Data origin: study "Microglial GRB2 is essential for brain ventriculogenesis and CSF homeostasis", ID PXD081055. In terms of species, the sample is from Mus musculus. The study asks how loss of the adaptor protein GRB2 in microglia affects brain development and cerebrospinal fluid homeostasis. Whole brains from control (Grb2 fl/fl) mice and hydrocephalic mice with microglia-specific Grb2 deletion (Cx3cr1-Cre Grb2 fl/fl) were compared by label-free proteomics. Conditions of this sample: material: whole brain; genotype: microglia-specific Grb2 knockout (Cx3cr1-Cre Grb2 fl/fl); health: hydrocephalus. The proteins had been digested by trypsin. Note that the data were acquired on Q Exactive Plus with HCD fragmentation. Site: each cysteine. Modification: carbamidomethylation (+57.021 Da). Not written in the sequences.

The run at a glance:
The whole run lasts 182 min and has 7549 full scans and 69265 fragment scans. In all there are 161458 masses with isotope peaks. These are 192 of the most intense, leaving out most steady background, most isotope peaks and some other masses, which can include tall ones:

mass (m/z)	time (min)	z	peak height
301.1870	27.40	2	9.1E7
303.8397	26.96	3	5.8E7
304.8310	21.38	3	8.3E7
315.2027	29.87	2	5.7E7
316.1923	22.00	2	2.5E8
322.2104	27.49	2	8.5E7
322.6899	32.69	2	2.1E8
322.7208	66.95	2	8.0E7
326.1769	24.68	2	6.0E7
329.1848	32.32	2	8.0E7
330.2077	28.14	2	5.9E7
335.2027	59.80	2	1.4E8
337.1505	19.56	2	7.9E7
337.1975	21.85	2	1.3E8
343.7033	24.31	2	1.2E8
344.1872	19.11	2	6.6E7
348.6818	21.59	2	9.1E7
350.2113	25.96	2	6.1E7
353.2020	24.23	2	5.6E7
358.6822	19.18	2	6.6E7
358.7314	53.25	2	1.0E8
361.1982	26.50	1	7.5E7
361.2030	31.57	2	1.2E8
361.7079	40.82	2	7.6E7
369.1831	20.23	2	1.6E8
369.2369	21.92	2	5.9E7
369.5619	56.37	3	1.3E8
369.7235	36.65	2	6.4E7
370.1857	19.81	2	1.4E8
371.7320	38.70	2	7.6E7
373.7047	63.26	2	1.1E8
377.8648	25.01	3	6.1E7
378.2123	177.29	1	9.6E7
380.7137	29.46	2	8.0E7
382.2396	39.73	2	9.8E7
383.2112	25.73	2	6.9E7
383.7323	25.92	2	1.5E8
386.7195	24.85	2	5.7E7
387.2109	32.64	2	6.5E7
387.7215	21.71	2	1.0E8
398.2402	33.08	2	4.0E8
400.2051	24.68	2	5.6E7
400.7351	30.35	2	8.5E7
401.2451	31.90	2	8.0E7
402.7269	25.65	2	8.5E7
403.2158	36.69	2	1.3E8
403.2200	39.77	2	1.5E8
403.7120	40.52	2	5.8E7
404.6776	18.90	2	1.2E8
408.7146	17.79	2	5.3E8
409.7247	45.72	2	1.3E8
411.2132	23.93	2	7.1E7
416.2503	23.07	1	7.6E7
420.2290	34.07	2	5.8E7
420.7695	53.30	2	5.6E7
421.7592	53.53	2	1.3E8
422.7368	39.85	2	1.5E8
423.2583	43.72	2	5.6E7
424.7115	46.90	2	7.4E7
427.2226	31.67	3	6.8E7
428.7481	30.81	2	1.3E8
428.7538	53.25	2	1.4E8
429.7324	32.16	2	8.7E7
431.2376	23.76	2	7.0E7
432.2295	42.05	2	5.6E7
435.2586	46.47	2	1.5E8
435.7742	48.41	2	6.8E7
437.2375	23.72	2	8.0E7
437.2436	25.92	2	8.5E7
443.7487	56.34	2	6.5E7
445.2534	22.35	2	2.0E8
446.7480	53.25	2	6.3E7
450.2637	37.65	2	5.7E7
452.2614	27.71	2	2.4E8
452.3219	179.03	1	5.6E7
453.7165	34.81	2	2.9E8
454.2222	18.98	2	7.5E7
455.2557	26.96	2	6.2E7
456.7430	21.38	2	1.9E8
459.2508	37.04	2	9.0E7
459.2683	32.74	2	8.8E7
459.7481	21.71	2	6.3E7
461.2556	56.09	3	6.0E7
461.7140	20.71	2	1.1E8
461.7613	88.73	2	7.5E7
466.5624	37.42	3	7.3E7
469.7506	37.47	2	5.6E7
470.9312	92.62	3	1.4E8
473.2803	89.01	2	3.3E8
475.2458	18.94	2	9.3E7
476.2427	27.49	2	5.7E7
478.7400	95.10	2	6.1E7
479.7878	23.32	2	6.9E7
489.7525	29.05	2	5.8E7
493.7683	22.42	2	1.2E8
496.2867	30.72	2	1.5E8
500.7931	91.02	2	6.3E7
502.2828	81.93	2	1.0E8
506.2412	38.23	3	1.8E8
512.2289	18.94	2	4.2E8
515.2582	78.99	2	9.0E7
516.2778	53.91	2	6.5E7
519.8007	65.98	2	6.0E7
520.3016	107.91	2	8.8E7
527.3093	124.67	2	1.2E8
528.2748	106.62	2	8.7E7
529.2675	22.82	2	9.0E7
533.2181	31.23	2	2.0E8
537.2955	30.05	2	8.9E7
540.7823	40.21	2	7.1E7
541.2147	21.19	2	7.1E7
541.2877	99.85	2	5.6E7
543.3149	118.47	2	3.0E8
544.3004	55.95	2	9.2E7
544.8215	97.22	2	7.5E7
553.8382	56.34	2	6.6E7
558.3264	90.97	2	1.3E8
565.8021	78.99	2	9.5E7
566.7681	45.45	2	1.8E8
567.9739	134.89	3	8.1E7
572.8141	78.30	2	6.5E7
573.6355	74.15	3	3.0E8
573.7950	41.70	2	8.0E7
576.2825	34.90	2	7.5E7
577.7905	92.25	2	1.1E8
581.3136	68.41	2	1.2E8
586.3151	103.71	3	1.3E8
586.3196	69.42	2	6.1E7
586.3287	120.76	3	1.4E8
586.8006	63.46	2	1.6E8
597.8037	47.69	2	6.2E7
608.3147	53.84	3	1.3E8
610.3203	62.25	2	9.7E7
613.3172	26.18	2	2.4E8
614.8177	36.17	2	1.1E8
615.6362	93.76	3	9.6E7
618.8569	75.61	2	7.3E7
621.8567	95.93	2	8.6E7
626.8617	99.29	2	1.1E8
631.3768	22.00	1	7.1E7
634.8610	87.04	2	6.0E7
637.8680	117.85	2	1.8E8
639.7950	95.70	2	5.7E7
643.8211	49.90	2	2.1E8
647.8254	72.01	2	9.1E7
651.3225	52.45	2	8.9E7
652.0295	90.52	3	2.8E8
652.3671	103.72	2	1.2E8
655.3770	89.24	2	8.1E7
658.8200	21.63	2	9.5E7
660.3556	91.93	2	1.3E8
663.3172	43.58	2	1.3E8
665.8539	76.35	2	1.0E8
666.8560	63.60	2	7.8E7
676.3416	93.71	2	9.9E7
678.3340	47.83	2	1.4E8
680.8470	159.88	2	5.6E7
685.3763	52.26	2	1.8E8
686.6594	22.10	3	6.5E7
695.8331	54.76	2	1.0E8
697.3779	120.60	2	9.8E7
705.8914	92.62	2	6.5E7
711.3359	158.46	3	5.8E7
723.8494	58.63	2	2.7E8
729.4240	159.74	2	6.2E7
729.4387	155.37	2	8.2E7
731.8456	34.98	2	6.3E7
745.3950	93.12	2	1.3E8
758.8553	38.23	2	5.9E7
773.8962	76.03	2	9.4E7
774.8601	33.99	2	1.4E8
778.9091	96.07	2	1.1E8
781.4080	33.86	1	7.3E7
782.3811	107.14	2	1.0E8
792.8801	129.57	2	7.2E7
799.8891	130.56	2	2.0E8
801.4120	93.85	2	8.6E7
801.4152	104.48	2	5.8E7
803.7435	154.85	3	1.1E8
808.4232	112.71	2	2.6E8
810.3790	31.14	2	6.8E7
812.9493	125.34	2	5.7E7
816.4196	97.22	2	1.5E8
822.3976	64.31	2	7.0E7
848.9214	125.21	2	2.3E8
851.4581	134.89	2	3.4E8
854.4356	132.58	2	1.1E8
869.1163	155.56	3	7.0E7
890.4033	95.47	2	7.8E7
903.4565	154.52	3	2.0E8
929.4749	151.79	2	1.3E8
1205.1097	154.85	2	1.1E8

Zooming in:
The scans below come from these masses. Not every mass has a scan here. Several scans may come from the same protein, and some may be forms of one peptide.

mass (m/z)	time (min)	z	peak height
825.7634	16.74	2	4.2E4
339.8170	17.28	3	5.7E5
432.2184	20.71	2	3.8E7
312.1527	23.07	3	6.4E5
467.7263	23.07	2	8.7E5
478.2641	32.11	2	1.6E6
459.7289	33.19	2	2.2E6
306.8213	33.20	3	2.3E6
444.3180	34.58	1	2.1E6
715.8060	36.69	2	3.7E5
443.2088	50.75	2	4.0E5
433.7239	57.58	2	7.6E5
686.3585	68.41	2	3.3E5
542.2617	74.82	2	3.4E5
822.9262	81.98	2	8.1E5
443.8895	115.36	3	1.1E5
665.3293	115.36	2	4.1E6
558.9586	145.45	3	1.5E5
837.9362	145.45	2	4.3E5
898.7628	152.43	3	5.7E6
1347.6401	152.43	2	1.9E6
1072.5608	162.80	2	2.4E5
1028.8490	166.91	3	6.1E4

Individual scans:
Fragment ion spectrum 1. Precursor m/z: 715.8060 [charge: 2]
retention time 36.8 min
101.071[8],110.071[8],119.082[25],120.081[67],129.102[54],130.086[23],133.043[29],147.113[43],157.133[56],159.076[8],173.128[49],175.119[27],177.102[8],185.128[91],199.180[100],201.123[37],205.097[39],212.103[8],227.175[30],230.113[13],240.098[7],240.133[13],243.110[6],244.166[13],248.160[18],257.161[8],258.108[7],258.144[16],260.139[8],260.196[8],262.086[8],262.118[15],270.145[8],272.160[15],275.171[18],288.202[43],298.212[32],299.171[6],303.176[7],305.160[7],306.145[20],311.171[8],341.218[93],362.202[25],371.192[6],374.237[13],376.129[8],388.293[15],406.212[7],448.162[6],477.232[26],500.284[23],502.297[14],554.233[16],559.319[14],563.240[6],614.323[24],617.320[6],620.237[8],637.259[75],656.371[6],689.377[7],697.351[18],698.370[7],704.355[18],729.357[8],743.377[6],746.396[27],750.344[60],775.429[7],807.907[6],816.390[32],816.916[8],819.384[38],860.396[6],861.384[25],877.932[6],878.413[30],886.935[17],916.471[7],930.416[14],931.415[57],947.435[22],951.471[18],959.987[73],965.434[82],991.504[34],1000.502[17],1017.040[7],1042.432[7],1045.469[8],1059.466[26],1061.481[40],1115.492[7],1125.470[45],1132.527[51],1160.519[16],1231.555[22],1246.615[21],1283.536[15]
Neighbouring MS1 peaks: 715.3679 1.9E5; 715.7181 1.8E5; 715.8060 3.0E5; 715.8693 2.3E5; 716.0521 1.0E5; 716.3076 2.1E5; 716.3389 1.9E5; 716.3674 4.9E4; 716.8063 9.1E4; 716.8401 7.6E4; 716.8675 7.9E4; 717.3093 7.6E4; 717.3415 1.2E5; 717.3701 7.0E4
Ranked matches:
* FGTCSQLCN[Deamidated]NTK [90%]
* FGTCSQLCNN[Deamidated]TK [5%]
Localization is not certain.
Matched peaks, taking the likeliest candidate:
101.071 → Imm-Q
120.081 → Imm-F
129.102 → y1-H2O+
130.086 → y1-NH3+
133.043 → Imm-C(cam)
147.113 → y1+
177.102 → a2+
205.097 → b2+
248.160 → y2+
306.145 → b3+
362.202 → y3+
376.129 → internal-CSQ
448.162 → b4-H2O+
477.232 → y4+
554.233 → y9-H2O++
563.240 → y9++
620.237 → y5-NH3+
637.259 → y5+
750.344 → y6+
860.396 → y7-H2O+
861.384 → y7-NH3+
878.413 → y7+
947.435 → y8-H2O+
965.434 → y8+
1125.470 → y9+
1283.536 → y11+

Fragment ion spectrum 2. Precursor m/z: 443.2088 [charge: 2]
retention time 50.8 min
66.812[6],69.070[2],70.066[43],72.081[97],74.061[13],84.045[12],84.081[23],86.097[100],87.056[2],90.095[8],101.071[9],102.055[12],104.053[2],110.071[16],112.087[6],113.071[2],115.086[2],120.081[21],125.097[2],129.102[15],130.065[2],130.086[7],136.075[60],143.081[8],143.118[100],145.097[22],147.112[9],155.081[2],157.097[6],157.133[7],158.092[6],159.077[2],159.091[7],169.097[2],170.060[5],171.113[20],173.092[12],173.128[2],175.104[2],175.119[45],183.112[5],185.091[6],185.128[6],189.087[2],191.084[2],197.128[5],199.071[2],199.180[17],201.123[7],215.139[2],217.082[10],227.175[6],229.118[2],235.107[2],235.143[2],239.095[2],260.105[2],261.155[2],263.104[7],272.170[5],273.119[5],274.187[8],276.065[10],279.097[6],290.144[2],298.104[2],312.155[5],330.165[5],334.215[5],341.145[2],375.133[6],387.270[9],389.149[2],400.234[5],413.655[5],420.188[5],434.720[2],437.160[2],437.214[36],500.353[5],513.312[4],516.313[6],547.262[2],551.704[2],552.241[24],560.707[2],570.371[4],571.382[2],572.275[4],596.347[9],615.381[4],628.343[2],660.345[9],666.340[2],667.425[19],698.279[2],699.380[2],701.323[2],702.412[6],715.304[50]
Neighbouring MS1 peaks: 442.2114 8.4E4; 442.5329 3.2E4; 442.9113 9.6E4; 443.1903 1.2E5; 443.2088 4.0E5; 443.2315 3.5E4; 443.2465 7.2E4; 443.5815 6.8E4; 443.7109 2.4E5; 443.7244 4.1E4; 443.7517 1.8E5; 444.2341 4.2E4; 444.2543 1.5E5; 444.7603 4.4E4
Ranked matches:
* AVYDFDR [98%]
Matched peaks:
72.081 → Imm-V
112.087 → Imm-R-NH3
120.081 → Imm-F
136.075 → Imm-Y
143.118 → a2+
158.092 → y1-NH3+
171.113 → b2+
175.119 → y1+
235.107 → internal-DF-CO
263.104 → internal-DF
273.119 → y2-NH3+
279.097 → internal-YD
290.144 → y2+
420.188 → y3-NH3+
437.214 → y3+
552.241 → y4+
698.279 → y5-NH3+
715.304 → y5+

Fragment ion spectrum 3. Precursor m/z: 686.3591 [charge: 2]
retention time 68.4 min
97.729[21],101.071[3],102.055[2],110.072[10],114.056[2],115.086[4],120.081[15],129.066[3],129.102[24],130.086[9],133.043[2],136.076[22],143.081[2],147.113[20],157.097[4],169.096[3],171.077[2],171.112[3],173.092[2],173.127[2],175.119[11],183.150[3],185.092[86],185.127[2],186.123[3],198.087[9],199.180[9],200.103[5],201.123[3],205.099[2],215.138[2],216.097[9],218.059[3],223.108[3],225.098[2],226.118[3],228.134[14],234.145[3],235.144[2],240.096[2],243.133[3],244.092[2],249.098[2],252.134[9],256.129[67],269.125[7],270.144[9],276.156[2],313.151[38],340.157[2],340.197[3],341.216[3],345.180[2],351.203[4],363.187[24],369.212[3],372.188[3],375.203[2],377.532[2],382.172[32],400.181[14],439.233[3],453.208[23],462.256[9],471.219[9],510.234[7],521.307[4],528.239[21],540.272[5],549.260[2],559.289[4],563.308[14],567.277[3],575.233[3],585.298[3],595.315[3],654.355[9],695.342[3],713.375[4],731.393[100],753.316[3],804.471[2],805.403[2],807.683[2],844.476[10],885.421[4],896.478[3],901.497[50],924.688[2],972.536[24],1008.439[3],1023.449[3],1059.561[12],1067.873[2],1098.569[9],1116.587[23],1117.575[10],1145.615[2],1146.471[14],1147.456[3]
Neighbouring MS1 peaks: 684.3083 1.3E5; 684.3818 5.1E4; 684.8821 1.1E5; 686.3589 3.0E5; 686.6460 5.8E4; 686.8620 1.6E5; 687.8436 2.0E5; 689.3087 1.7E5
Ranked matches:
* [Acetyl]-AAAGSAGLPATVSEK [99%]
Matched peaks:
101.071 → internal-AG-CO
102.055 → Imm-E
114.056 → b1+
115.086 → internal-AA-CO
129.066 → internal-AG
129.102 → y1-H2O+
130.086 → y1-NH3+
143.081 → internal-AA
147.113 → y1+
157.097 → a2+
169.096 → internal-PA
171.112 → internal-GL
173.092 → internal-AT
173.127 → internal-TV-CO
185.092 → b2+
198.087 → internal-AGS-H2O
200.103 → internal-AAG
201.123 → internal-TV
216.097 → internal-AGS
228.134 → a3+
252.134 → internal-PAT-H2O
256.129 → b3+
270.144 → internal-PAT
276.156 → y2+
313.151 → b4+
345.180 → y3-H2O+
363.187 → y3+
369.212 → internal-PATV
372.188 → a5+
382.172 → b5-H2O+
400.181 → b5+
453.208 → b6-H2O+
462.256 → y4+
471.219 → b6+
510.234 → b7-H2O+
528.239 → b7+
563.308 → y5+
731.393 → y7+
844.476 → y8+
901.497 → y9+
972.536 → y10+
1059.561 → y11+
1098.569 → y12-H2O+
1116.587 → y12+

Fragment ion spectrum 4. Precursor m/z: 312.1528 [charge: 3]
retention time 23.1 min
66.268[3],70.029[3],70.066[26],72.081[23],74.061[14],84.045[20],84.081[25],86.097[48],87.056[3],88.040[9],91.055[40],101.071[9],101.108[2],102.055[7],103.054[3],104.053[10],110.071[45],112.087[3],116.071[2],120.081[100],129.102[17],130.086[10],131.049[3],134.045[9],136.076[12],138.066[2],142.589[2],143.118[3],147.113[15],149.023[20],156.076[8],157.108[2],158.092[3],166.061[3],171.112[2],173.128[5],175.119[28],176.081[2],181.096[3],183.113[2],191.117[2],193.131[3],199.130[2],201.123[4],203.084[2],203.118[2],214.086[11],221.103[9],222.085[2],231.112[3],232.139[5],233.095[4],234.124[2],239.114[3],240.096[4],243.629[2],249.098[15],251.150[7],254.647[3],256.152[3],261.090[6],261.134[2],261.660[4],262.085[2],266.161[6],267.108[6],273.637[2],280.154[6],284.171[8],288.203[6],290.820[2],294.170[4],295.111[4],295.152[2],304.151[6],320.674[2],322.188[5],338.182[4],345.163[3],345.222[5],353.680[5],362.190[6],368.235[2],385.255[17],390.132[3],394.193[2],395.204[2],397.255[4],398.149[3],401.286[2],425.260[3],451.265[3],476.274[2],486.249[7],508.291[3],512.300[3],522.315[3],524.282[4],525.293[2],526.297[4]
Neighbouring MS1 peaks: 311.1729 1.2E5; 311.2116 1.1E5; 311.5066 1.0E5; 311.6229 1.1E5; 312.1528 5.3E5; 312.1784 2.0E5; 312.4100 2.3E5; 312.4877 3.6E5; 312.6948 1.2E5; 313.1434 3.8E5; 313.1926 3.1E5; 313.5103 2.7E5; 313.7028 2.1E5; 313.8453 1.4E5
Ranked matches:
* FM[Oxidation]NELHK [99%]
Matched peaks:
74.061 → y1++
84.045 → Imm-E-H2O
84.081 → Imm-K-NH3
86.097 → Imm-L/I
87.056 → Imm-N
101.108 → Imm-K
102.055 → Imm-E
104.053 → Imm-M
110.071 → Imm-H
120.081 → Imm-F
129.102 → y1-H2O+
130.086 → y1-NH3+
142.589 → y2++
147.113 → y1+
199.130 → y3++
231.112 → b2-CH4SO+
254.647 → y4-H2O++
266.161 → y2-H2O+
284.171 → y2+
290.820 → precursor-CH4SO+++
295.111 → b2+
320.674 → y5++
362.190 → y6-CH4SO++
394.193 → y6++
397.255 → y3+
508.291 → y4-H2O+
526.297 → y4+

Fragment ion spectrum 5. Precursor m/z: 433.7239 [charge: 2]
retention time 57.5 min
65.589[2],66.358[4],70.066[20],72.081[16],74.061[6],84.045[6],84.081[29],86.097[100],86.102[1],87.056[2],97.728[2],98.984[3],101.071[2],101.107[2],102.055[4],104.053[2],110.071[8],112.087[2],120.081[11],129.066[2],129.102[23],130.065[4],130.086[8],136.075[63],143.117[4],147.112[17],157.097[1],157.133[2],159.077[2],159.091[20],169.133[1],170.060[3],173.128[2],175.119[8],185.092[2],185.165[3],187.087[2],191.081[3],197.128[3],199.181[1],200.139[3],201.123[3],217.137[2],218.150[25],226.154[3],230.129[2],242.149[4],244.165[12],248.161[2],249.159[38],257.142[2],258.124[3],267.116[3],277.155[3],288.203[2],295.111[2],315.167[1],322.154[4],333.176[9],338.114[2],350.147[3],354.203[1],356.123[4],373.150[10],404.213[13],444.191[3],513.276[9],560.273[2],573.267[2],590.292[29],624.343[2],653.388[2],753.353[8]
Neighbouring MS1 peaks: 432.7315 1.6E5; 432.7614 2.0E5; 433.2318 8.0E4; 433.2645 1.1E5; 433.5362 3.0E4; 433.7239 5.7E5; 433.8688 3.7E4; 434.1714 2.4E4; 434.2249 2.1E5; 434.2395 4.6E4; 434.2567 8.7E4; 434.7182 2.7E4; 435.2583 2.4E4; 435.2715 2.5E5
Ranked matches:
* LYWADAK [99%]
Matched peaks:
84.081 → Imm-K-NH3
86.097 → Imm-L/I
101.107 → Imm-K
129.102 → y1-H2O+
130.086 → y1-NH3+
136.075 → Imm-Y
147.112 → y1+
159.091 → Imm-W
200.139 → y2-H2O+
201.123 → y2-NH3+
218.150 → y2+
230.129 → internal-WA-CO
249.159 → a2+
258.124 → internal-WA
277.155 → b2+
315.167 → y3-H2O+
322.154 → internal-YW-CO
333.176 → y3+
350.147 → internal-YW
373.150 → internal-WAD
404.213 → y4+
573.267 → y5-NH3+
590.292 → y5+
753.353 → y6+

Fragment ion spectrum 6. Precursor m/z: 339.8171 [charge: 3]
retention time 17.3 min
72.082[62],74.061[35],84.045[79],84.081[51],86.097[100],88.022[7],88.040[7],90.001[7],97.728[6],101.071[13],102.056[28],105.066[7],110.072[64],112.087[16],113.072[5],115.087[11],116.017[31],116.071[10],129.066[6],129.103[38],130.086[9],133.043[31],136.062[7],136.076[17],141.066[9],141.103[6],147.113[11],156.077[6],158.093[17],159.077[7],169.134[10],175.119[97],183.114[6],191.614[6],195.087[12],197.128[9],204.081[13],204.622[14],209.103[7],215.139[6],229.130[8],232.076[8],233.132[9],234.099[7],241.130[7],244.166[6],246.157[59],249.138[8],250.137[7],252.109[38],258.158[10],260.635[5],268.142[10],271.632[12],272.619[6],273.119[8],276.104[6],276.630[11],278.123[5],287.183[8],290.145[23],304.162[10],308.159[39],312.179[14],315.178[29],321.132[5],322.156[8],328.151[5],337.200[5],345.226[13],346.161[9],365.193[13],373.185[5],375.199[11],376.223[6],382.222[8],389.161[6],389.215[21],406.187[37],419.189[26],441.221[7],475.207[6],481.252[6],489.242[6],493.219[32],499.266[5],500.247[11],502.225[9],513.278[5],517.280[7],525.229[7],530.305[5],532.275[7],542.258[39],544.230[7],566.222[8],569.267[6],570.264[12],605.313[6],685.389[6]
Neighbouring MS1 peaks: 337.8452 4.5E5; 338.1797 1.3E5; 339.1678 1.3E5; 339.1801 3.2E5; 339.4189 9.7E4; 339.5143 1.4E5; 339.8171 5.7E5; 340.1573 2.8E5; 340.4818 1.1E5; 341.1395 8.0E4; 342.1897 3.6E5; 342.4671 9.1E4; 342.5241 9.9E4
Ranked matches:
* GGHLCSCAR [99%]
Matched peaks:
86.097 → Imm-L/I
110.072 → Imm-H
112.087 → Imm-R-NH3
133.043 → Imm-C(cam)
158.093 → y1-NH3+
175.119 → y1+
195.087 → y3-NH3++
229.130 → y2-NH3+
234.099 → b3-H2O+
246.157 → y2+
252.109 → b3+
337.200 → a4+
365.193 → b4+
389.161 → y3-NH3+
406.187 → y3+
475.207 → y4-H2O+
493.219 → y4+
525.229 → b5+

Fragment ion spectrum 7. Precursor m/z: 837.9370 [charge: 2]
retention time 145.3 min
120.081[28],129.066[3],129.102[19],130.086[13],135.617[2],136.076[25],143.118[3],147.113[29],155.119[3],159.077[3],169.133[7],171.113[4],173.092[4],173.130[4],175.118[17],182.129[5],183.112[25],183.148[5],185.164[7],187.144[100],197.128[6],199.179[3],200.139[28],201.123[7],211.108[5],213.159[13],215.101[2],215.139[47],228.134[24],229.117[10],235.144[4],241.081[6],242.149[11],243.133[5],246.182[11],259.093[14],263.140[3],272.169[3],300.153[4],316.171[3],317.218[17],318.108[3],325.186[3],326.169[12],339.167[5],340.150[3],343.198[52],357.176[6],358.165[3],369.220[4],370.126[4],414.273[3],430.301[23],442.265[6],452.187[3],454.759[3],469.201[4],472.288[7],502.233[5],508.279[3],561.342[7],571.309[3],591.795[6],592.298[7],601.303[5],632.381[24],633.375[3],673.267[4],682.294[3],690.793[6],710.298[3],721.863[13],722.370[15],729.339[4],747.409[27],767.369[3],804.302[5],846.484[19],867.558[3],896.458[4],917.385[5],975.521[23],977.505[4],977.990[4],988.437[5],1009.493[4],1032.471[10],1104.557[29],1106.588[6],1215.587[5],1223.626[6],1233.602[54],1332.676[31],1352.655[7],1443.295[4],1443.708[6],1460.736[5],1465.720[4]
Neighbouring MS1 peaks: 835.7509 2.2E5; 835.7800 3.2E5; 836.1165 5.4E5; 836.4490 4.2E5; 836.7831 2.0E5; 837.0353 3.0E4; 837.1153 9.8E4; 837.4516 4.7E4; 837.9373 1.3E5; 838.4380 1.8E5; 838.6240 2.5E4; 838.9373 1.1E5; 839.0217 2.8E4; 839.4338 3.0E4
Ranked matches:
* TLQVEEEVDAMLAVK [99%]
Matched peaks:
129.102 → y1-H2O+
130.086 → y1-NH3+
143.118 → internal-AV-CO
147.113 → y1+
171.113 → internal-AV
187.144 → a2+
197.128 → b2-H2O+
200.139 → internal-QV-CO
201.123 → internal-VE-CO
211.108 → internal-VE-H2O
215.101 → internal-VD
215.139 → b2+
228.134 → internal-QV
229.117 → internal-VE
241.081 → internal-EE-H2O
242.149 → internal-LQ
246.182 → y2+
259.093 → internal-EE
316.171 → internal-AML
317.218 → y3+
325.186 → b3-H2O+
326.169 → b3-NH3+
339.167 → internal-QVE-H2O
343.198 → b3+
357.176 → internal-QVE
414.273 → a4+
430.301 → y4+
442.265 → b4+
561.342 → y5+
571.309 → b5+
632.381 → y6+
721.863 → y13-H2O++
722.370 → y13-H2O++ isotope
747.409 → y7+
846.484 → y8+
975.521 → y9+
1104.557 → y10+
1215.587 → y11-H2O+
1233.602 → y11+
1332.676 → y12+
1443.708 → y13-NH3+
1460.736 → y13+

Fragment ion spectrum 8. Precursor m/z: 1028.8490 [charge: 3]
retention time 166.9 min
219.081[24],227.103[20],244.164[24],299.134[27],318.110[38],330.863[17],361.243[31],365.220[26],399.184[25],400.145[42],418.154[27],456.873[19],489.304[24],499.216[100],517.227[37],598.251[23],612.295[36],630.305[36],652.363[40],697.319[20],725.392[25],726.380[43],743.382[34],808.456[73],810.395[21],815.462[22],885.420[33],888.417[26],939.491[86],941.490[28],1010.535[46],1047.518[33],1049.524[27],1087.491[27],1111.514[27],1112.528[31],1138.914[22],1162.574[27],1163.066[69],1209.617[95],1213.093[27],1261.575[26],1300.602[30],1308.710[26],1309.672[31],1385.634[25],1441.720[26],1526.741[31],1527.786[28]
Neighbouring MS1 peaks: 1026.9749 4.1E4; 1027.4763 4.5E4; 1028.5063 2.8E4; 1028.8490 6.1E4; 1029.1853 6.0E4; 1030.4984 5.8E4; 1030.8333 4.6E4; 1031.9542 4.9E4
Ranked matches:
* DSNTVLLPSNPSDVTSM[Oxidation]VAQAMGVYGALTK via the M+2 peak [85%]
Matched peaks:
299.134 → internal-PSN
361.243 → y3+
399.184 → internal-PSDV
400.145 → b4-H2O+
418.154 → b4+
489.304 → y5+
499.216 → b5-H2O+
517.227 → b5+
612.295 → b6-H2O+
630.305 → b6+
652.363 → y6+
725.392 → b7-H2O+
726.380 → b7-NH3+
743.382 → b7+
808.456 → y8+
939.491 → y9+
1010.535 → y10+
1209.617 → y12+
1308.710 → y13+

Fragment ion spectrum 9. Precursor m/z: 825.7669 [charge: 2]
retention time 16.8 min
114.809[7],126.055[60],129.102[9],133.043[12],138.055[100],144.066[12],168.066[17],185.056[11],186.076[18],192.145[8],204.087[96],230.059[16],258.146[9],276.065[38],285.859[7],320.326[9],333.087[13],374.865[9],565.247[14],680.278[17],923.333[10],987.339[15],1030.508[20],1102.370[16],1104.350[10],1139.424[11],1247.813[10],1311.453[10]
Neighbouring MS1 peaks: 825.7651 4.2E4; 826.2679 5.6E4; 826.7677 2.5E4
Ranked matches:
* CDGDTDCM[Oxidation]DSSDEK [90%]
Matched peaks:
129.102 → y1-H2O+
133.043 → a1+
258.146 → y2-H2O+
276.065 → b2+
333.087 → b3+
565.247 → y5+
680.278 → y6+
987.339 → y8+
1102.370 → y9+
1139.424 → y10-CH4SO+

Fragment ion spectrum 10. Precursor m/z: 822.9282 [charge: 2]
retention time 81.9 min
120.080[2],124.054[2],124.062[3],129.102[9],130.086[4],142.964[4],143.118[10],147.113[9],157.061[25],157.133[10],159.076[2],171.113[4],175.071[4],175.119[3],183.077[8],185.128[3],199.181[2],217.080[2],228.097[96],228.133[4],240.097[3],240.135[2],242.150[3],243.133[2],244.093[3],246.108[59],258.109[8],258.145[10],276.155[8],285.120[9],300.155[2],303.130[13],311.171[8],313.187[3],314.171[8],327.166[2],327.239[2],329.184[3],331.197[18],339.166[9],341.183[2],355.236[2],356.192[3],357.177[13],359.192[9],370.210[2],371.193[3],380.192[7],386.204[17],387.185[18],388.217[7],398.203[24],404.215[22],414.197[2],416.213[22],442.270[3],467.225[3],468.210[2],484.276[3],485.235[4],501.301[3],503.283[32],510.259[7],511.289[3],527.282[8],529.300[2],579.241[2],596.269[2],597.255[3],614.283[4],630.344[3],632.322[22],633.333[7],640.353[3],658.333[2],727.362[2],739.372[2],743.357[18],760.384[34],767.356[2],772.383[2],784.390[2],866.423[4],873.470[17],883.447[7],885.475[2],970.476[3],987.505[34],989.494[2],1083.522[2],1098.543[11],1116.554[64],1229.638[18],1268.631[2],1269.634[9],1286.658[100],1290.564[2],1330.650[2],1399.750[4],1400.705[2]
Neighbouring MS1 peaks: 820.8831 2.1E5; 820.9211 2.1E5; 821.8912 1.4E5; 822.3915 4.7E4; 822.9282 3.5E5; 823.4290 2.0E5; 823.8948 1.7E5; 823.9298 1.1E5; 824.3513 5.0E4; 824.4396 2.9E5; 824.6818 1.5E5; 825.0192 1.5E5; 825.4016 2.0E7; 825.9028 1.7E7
Ranked matches:
* SSAIGIENIQEVQEK [99%]
Matched peaks:
129.102 → y1-H2O+
130.086 → y1-NH3+
143.118 → internal-IG-CO
147.113 → y1+
157.061 → b2-H2O+
157.133 → internal-AI-CO
159.076 → internal-SA
171.113 → internal-IG
175.071 → b2+
185.128 → internal-AI
228.097 → b3-H2O+
228.133 → internal-NI
240.097 → internal-QE-H2O
242.150 → internal-IQ
243.133 → internal-IE
244.093 → internal-EN
246.108 → b3+
258.109 → internal-QE
258.145 → y2-H2O+
276.155 → y2+
300.155 → internal-GIE
329.184 → internal-SAIG
331.197 → a4+
339.166 → internal-IEN-H2O
341.183 → b4-H2O+
355.236 → internal-AIGI
356.192 → internal-NIQ
357.177 → internal-IEN
359.192 → b4+
371.193 → internal-IQE
386.204 → y3-H2O+
387.185 → y3-NH3+
388.217 → a5+
398.203 → b5-H2O+
404.215 → y3+
414.197 → internal-GIEN
416.213 → b5+
485.235 → internal-ENIQ
501.301 → a6+
503.283 → y4+
511.289 → b6-H2O+
529.300 → b6+
632.322 → y5+
743.357 → y6-NH3+
760.384 → y6+
772.383 → b8+
873.470 → y7+
885.475 → b9+
970.476 → y8-NH3+
987.505 → y8+
1098.543 → y9-H2O+
1116.554 → y9+
1229.638 → y10+
1269.634 → y11-NH3+
1286.658 → y11+
1399.750 → y12+

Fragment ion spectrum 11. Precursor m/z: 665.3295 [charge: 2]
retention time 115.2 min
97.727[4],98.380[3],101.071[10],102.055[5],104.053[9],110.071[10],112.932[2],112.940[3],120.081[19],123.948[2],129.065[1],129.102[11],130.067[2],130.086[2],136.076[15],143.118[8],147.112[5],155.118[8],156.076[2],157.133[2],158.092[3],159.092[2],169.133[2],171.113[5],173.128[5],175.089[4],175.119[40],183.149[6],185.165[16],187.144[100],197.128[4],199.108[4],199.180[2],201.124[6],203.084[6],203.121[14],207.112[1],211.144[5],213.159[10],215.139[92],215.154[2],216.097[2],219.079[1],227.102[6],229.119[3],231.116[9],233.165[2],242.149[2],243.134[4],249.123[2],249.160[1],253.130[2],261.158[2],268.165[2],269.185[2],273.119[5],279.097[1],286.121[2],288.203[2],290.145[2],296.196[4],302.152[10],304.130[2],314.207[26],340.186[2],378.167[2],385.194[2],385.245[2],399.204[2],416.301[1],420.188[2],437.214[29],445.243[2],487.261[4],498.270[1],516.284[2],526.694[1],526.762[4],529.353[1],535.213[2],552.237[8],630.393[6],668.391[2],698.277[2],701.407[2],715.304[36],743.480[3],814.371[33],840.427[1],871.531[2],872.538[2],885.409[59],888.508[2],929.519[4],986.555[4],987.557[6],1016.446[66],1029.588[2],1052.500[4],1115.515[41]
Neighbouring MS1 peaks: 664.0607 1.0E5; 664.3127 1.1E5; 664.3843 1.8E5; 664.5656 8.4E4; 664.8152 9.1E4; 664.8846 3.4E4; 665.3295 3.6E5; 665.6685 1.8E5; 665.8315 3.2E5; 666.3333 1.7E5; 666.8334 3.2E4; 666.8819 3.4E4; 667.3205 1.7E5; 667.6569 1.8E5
Relative to scan 2, this peptide measures about 444.24 Da heavier. Recurring here: scan 2's y1+, y2+, y3+, y4+ and y5+.
Ranked matches:
* TLVMAVYDFDR [99%]
Matched peaks:
104.053 → Imm-M
120.081 → Imm-F
136.076 → Imm-Y
143.118 → internal-AV-CO
158.092 → y1-NH3+
171.113 → internal-AV
175.089 → internal-MA-CO
175.119 → y1+
185.165 → internal-LV-CO
187.144 → a2+
197.128 → b2-H2O+
203.084 → internal-MA
203.121 → internal-VM-CO
213.159 → internal-LV
215.139 → b2+
231.116 → internal-VM
273.119 → y2-NH3+
279.097 → internal-YD
290.145 → y2+
296.196 → b3-H2O+
302.152 → internal-VMA
314.207 → b3+
378.167 → internal-VYD
420.188 → y3-NH3+
437.214 → y3+
445.243 → b4+
498.270 → b5-H2O+
516.284 → b5+
535.213 → y4-NH3+
552.237 → y4+
698.277 → y5-NH3+
715.304 → y5+
814.371 → y6+
885.409 → y7+
1016.446 → y8+
1115.515 → y9+

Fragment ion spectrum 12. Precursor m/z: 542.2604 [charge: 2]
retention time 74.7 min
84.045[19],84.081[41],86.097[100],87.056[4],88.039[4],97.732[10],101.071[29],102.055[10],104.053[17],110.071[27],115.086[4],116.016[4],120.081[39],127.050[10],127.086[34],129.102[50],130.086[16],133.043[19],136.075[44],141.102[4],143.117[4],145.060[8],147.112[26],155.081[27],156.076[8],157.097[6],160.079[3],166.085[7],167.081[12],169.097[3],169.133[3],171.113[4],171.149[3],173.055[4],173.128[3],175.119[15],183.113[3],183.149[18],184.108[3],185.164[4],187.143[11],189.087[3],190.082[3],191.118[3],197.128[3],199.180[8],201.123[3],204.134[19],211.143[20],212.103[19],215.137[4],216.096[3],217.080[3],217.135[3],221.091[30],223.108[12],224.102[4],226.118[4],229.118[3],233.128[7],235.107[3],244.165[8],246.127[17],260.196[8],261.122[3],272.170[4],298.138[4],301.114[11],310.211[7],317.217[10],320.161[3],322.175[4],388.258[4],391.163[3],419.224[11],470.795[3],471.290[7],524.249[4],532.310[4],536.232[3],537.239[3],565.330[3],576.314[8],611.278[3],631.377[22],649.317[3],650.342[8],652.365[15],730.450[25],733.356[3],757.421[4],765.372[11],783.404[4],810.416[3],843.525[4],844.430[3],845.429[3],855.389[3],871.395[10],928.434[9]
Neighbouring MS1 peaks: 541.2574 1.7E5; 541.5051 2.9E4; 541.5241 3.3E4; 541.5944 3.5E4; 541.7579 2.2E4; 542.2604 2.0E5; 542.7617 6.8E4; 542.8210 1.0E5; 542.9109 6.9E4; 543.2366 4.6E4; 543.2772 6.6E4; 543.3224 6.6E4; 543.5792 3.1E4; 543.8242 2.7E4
Ranked matches:
* GDQMSTFLGK [99%]
Matched peaks:
84.045 → Imm-Q-NH3
84.081 → Imm-K-NH3
86.097 → Imm-L/I
88.039 → Imm-D
101.071 → Imm-Q
104.053 → Imm-M
120.081 → Imm-F
129.102 → y1-H2O+
130.086 → y1-NH3+
145.060 → a2+
147.112 → y1+
173.055 → b2+
204.134 → y2+
301.114 → b3+
317.217 → y3+
565.330 → y5+
652.365 → y6+
783.404 → y7+

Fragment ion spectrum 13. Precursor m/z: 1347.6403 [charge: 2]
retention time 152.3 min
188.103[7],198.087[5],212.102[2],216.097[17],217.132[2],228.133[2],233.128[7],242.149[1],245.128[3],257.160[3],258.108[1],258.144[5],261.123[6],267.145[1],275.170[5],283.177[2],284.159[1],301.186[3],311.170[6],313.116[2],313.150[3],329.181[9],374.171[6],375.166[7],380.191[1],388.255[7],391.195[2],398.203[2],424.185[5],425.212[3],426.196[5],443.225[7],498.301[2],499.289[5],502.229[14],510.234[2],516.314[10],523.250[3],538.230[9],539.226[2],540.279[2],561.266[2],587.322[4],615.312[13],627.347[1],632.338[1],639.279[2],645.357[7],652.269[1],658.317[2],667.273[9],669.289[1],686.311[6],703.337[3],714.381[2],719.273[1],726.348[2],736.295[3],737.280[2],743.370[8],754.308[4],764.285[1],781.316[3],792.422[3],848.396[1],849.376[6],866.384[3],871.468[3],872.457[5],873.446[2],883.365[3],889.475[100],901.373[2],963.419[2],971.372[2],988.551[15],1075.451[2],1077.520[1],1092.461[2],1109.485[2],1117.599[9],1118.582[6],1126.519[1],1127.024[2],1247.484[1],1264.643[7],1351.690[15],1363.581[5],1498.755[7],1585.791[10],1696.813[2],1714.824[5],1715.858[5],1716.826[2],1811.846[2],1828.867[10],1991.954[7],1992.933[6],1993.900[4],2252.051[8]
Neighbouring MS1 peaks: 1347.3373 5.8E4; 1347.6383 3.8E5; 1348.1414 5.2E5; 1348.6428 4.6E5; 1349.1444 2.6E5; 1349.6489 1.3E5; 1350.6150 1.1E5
Ranked matches:
* NTLNPYYNESFSFEVPFEQIQK [99%]
Matched peaks:
188.103 → a2+
198.087 → b2-H2O+
212.102 → internal-NP
216.097 → b2+
217.132 → internal-PF-CO
228.133 → internal-LN
233.128 → internal-PY-CO
242.149 → internal-QI
245.128 → internal-PF
257.160 → y2-H2O+
258.108 → internal-EQ
258.144 → y2-NH3+
261.123 → internal-PY
275.170 → y2+
301.186 → a3+
311.170 → b3-H2O+
329.181 → b3+
374.171 → internal-PFE
375.166 → internal-NPY
388.255 → y3+
424.185 → internal-PYY
425.212 → b4-H2O+
426.196 → b4-NH3+
443.225 → b4+
498.301 → y4-H2O+
499.289 → y4-NH3+
502.229 → internal-PFEQ
516.314 → y4+
523.250 → b5-NH3+
538.230 → internal-NPYY
540.279 → b5+
615.312 → internal-PFEQI
627.347 → y5-H2O+
645.357 → y5+
667.273 → internal-PYYNE
686.311 → b6-NH3+
703.337 → b6+
743.370 → internal-PFEQIQ
792.422 → y6+
848.396 → b7-H2O+
849.376 → b7-NH3+
871.468 → y7-H2O+
872.457 → y7-NH3+
889.475 → y7+
963.419 → b8-NH3+
988.551 → y8+
1092.461 → b9-NH3+
1109.485 → b9+
1117.599 → y9+
1126.519 → y18++
1127.024 → y18++ isotope
1264.643 → y10+
1351.690 → y11+
1498.755 → y12+
1585.791 → y13+
1696.813 → y14-H2O+
1714.824 → y14+
1811.846 → y15-NH3+
1828.867 → y15+
1991.954 → y16+
2252.051 → y18+

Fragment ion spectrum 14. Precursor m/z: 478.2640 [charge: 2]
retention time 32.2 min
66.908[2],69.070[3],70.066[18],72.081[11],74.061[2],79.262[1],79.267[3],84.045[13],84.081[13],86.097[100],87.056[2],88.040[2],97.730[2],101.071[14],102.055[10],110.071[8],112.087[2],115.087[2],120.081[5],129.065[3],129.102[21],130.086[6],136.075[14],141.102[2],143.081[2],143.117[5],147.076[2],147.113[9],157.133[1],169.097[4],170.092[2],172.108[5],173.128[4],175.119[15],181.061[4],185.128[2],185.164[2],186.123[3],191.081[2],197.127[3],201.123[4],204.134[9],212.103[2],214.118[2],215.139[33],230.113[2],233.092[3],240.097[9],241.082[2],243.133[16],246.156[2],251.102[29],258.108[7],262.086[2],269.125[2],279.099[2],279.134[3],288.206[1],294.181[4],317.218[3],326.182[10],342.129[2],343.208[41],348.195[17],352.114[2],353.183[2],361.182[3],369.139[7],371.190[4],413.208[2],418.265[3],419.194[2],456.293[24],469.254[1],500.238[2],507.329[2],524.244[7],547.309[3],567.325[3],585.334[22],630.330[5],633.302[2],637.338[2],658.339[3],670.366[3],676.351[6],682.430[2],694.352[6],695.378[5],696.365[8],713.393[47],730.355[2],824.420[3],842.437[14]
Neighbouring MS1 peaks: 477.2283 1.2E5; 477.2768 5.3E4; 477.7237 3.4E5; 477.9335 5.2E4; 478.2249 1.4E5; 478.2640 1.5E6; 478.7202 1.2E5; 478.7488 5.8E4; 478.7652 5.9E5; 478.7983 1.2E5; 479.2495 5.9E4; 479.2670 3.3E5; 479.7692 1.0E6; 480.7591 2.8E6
Ranked matches:
* IEQELPAR [99%]
Matched peaks:
70.066 → Imm-P
84.045 → Imm-E-H2O
86.097 → Imm-L/I
101.071 → Imm-Q
102.055 → Imm-E
112.087 → Imm-R-NH3
141.102 → internal-PA-CO
169.097 → internal-PA
175.119 → y1+
215.139 → a2+
230.113 → internal-EQ-CO
240.097 → internal-EQ-H2O
243.133 → b2+
246.156 → y2+
258.108 → internal-EQ
326.182 → y3-NH3+
343.208 → y3+
348.195 → y6-H2O++
353.183 → b3-H2O+
371.190 → b3+
413.208 → y7-NH3++
456.293 → y4+
469.254 → precursor-H2O++
500.238 → b4+
567.325 → y5-H2O+
585.334 → y5+
695.378 → y6-H2O+
696.365 → y6-NH3+
713.393 → y6+
824.420 → y7-H2O+
842.437 → y7+

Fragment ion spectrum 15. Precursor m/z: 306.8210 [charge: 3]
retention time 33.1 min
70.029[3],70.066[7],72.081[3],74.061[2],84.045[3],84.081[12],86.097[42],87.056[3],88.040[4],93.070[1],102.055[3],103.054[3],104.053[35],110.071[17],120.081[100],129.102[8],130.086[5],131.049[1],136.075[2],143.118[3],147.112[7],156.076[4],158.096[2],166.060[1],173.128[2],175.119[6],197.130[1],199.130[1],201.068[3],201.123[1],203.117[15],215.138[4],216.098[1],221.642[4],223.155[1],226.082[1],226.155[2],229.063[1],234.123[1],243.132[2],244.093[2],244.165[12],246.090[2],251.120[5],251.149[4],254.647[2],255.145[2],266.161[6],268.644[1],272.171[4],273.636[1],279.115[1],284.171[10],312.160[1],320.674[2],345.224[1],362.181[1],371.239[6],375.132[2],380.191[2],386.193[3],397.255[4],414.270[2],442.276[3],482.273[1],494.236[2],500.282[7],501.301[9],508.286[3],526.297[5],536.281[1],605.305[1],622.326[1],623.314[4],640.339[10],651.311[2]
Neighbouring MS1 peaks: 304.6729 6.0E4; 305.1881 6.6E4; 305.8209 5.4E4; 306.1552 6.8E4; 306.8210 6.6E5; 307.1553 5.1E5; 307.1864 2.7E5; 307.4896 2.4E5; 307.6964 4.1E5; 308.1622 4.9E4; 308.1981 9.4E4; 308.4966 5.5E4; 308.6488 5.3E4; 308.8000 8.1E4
Compared with scan 4, the neutral mass is about 16.00 Da lighter. The peaks in common include that scan's y1+, y1++, y2+, y3+, y3++, y4+ and y5++. Moved by the same mass, divided by the ion's charge: scan 4's b2+ to 279.115, y6++ to 386.193.
Ranked matches:
* FMNELHK [99%]
Matched peaks:
74.061 → y1++
84.045 → Imm-E-H2O
84.081 → Imm-K-NH3
86.097 → Imm-L/I
87.056 → Imm-N
102.055 → Imm-E
104.053 → Imm-M
110.071 → Imm-H
120.081 → Imm-F
129.102 → y1-H2O+
130.086 → y1-NH3+
147.112 → y1+
199.130 → y3++
215.138 → internal-EL-CO
216.098 → internal-NE-CO
223.155 → internal-LH-CO
226.082 → internal-NE-H2O
243.132 → internal-EL
244.093 → internal-NE
246.090 → internal-MN
251.120 → a2+
251.149 → internal-LH
254.647 → y4-H2O++
266.161 → y2-H2O+
279.115 → b2+
284.171 → y2+
312.160 → y5-NH3++
320.674 → y5++
362.181 → internal-ELH-H2O
375.132 → internal-MNE
380.191 → internal-ELH
386.193 → y6++
397.255 → y3+
494.236 → internal-NELH
508.286 → y4-H2O+
526.297 → y4+
622.326 → y5-H2O+
623.314 → y5-NH3+
640.339 → y5+

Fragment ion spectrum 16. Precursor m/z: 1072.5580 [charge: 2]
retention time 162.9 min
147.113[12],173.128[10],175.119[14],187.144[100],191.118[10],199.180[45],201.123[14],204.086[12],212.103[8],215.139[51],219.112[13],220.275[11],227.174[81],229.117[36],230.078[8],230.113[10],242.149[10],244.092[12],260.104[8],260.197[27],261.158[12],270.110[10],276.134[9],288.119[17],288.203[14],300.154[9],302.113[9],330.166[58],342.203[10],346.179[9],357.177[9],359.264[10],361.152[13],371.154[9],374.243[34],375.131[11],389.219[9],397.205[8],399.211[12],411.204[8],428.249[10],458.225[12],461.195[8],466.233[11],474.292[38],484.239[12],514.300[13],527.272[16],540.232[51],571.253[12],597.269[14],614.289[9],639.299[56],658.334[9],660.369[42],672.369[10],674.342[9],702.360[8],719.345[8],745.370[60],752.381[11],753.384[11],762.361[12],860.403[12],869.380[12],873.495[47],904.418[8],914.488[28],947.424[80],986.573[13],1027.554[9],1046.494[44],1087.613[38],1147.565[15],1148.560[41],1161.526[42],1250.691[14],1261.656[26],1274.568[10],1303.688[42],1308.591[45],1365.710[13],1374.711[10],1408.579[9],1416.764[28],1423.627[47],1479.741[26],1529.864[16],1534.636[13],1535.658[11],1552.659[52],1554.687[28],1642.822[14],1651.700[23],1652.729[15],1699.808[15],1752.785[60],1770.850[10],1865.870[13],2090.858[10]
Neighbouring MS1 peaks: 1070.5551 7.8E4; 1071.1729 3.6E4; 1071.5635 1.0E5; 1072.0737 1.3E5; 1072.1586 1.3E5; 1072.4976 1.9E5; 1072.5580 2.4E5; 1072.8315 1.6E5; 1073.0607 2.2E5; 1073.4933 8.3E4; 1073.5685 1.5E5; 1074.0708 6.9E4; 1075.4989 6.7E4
Ranked matches:
* LLFAGYNDYTINVWDVLK [99%]
Matched peaks:
147.113 → y1+
199.180 → a2+
227.174 → b2+
260.197 → y2+
276.134 → internal-FAG
359.264 → y3+
374.243 → b3+
389.219 → internal-LFAG
428.249 → internal-TINV
474.292 → y4+
660.369 → y5+
674.342 → y11-H2O++
873.495 → y7+
986.573 → y8+
1087.613 → y9+
1250.691 → y10+
1365.710 → y11+
1479.741 → y12+
1642.822 → y13+
1699.808 → y14+
1770.850 → y15+

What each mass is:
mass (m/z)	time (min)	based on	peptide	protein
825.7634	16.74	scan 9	CDGDTDCM[Oxidation]DSSDEK	Lrp1
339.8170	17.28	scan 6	GGHLCSCAR	Lrp1
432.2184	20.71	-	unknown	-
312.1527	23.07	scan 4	FM[Oxidation]NELHK	Syt1
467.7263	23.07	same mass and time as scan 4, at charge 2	FM[Oxidation]NELHK	Syt1
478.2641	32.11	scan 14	IEQELPAR	Nptxr
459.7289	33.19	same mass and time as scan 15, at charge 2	FMNELHK	Syt1
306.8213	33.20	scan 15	FMNELHK	Syt1
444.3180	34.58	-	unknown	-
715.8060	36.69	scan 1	FGTCSQLCN[Deamidated]NTK (site uncertain)	Lrp1
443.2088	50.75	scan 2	AVYDFDR	Syt1 (or a close relative)
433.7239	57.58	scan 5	LYWADAK	Lrp1 (or a close relative)
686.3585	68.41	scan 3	[Acetyl]-AAAGSAGLPATVSEK	Ranbp6
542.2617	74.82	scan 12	GDQMSTFLGK	Slc25a25
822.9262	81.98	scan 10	SSAIGIENIQEVQEK	Rap1gap
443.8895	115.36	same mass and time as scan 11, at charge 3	TLVMAVYDFDR	Syt1
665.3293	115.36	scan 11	TLVMAVYDFDR	Syt1
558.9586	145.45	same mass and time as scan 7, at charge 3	TLQVEEEVDAMLAVK	Syt1
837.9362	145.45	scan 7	TLQVEEEVDAMLAVK	Syt1
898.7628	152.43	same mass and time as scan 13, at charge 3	NTLNPYYNESFSFEVPFEQIQK	Syt1
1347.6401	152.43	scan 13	NTLNPYYNESFSFEVPFEQIQK	Syt1
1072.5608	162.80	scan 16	LLFAGYNDYTINVWDVLK	Gnb5
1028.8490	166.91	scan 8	DSNTVLLPSNPSDVTSM[Oxidation]VAQAMGVYGALTK via the M+2 peak	Stoml2

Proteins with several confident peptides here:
- Scans 1, 5, 6 and 9: 4 peptides of Prolow-density lipoprotein receptor-related protein 1 (Lrp1, Q91ZX7). These scans cover residues 1083-1096, 3832-3852 and 4060-4066 of its 4545 residues. 1 of the peptides could also come from a close relative.
- Scans 2, 4, 7, 11, 13 and 15: 5 peptides of Synaptotagmin-1 (Syt1, P46096). These scans cover residues 46-52, 223-233, 333-354 and 406-420 of its 421 residues. 1 of the peptides could also come from a close relative.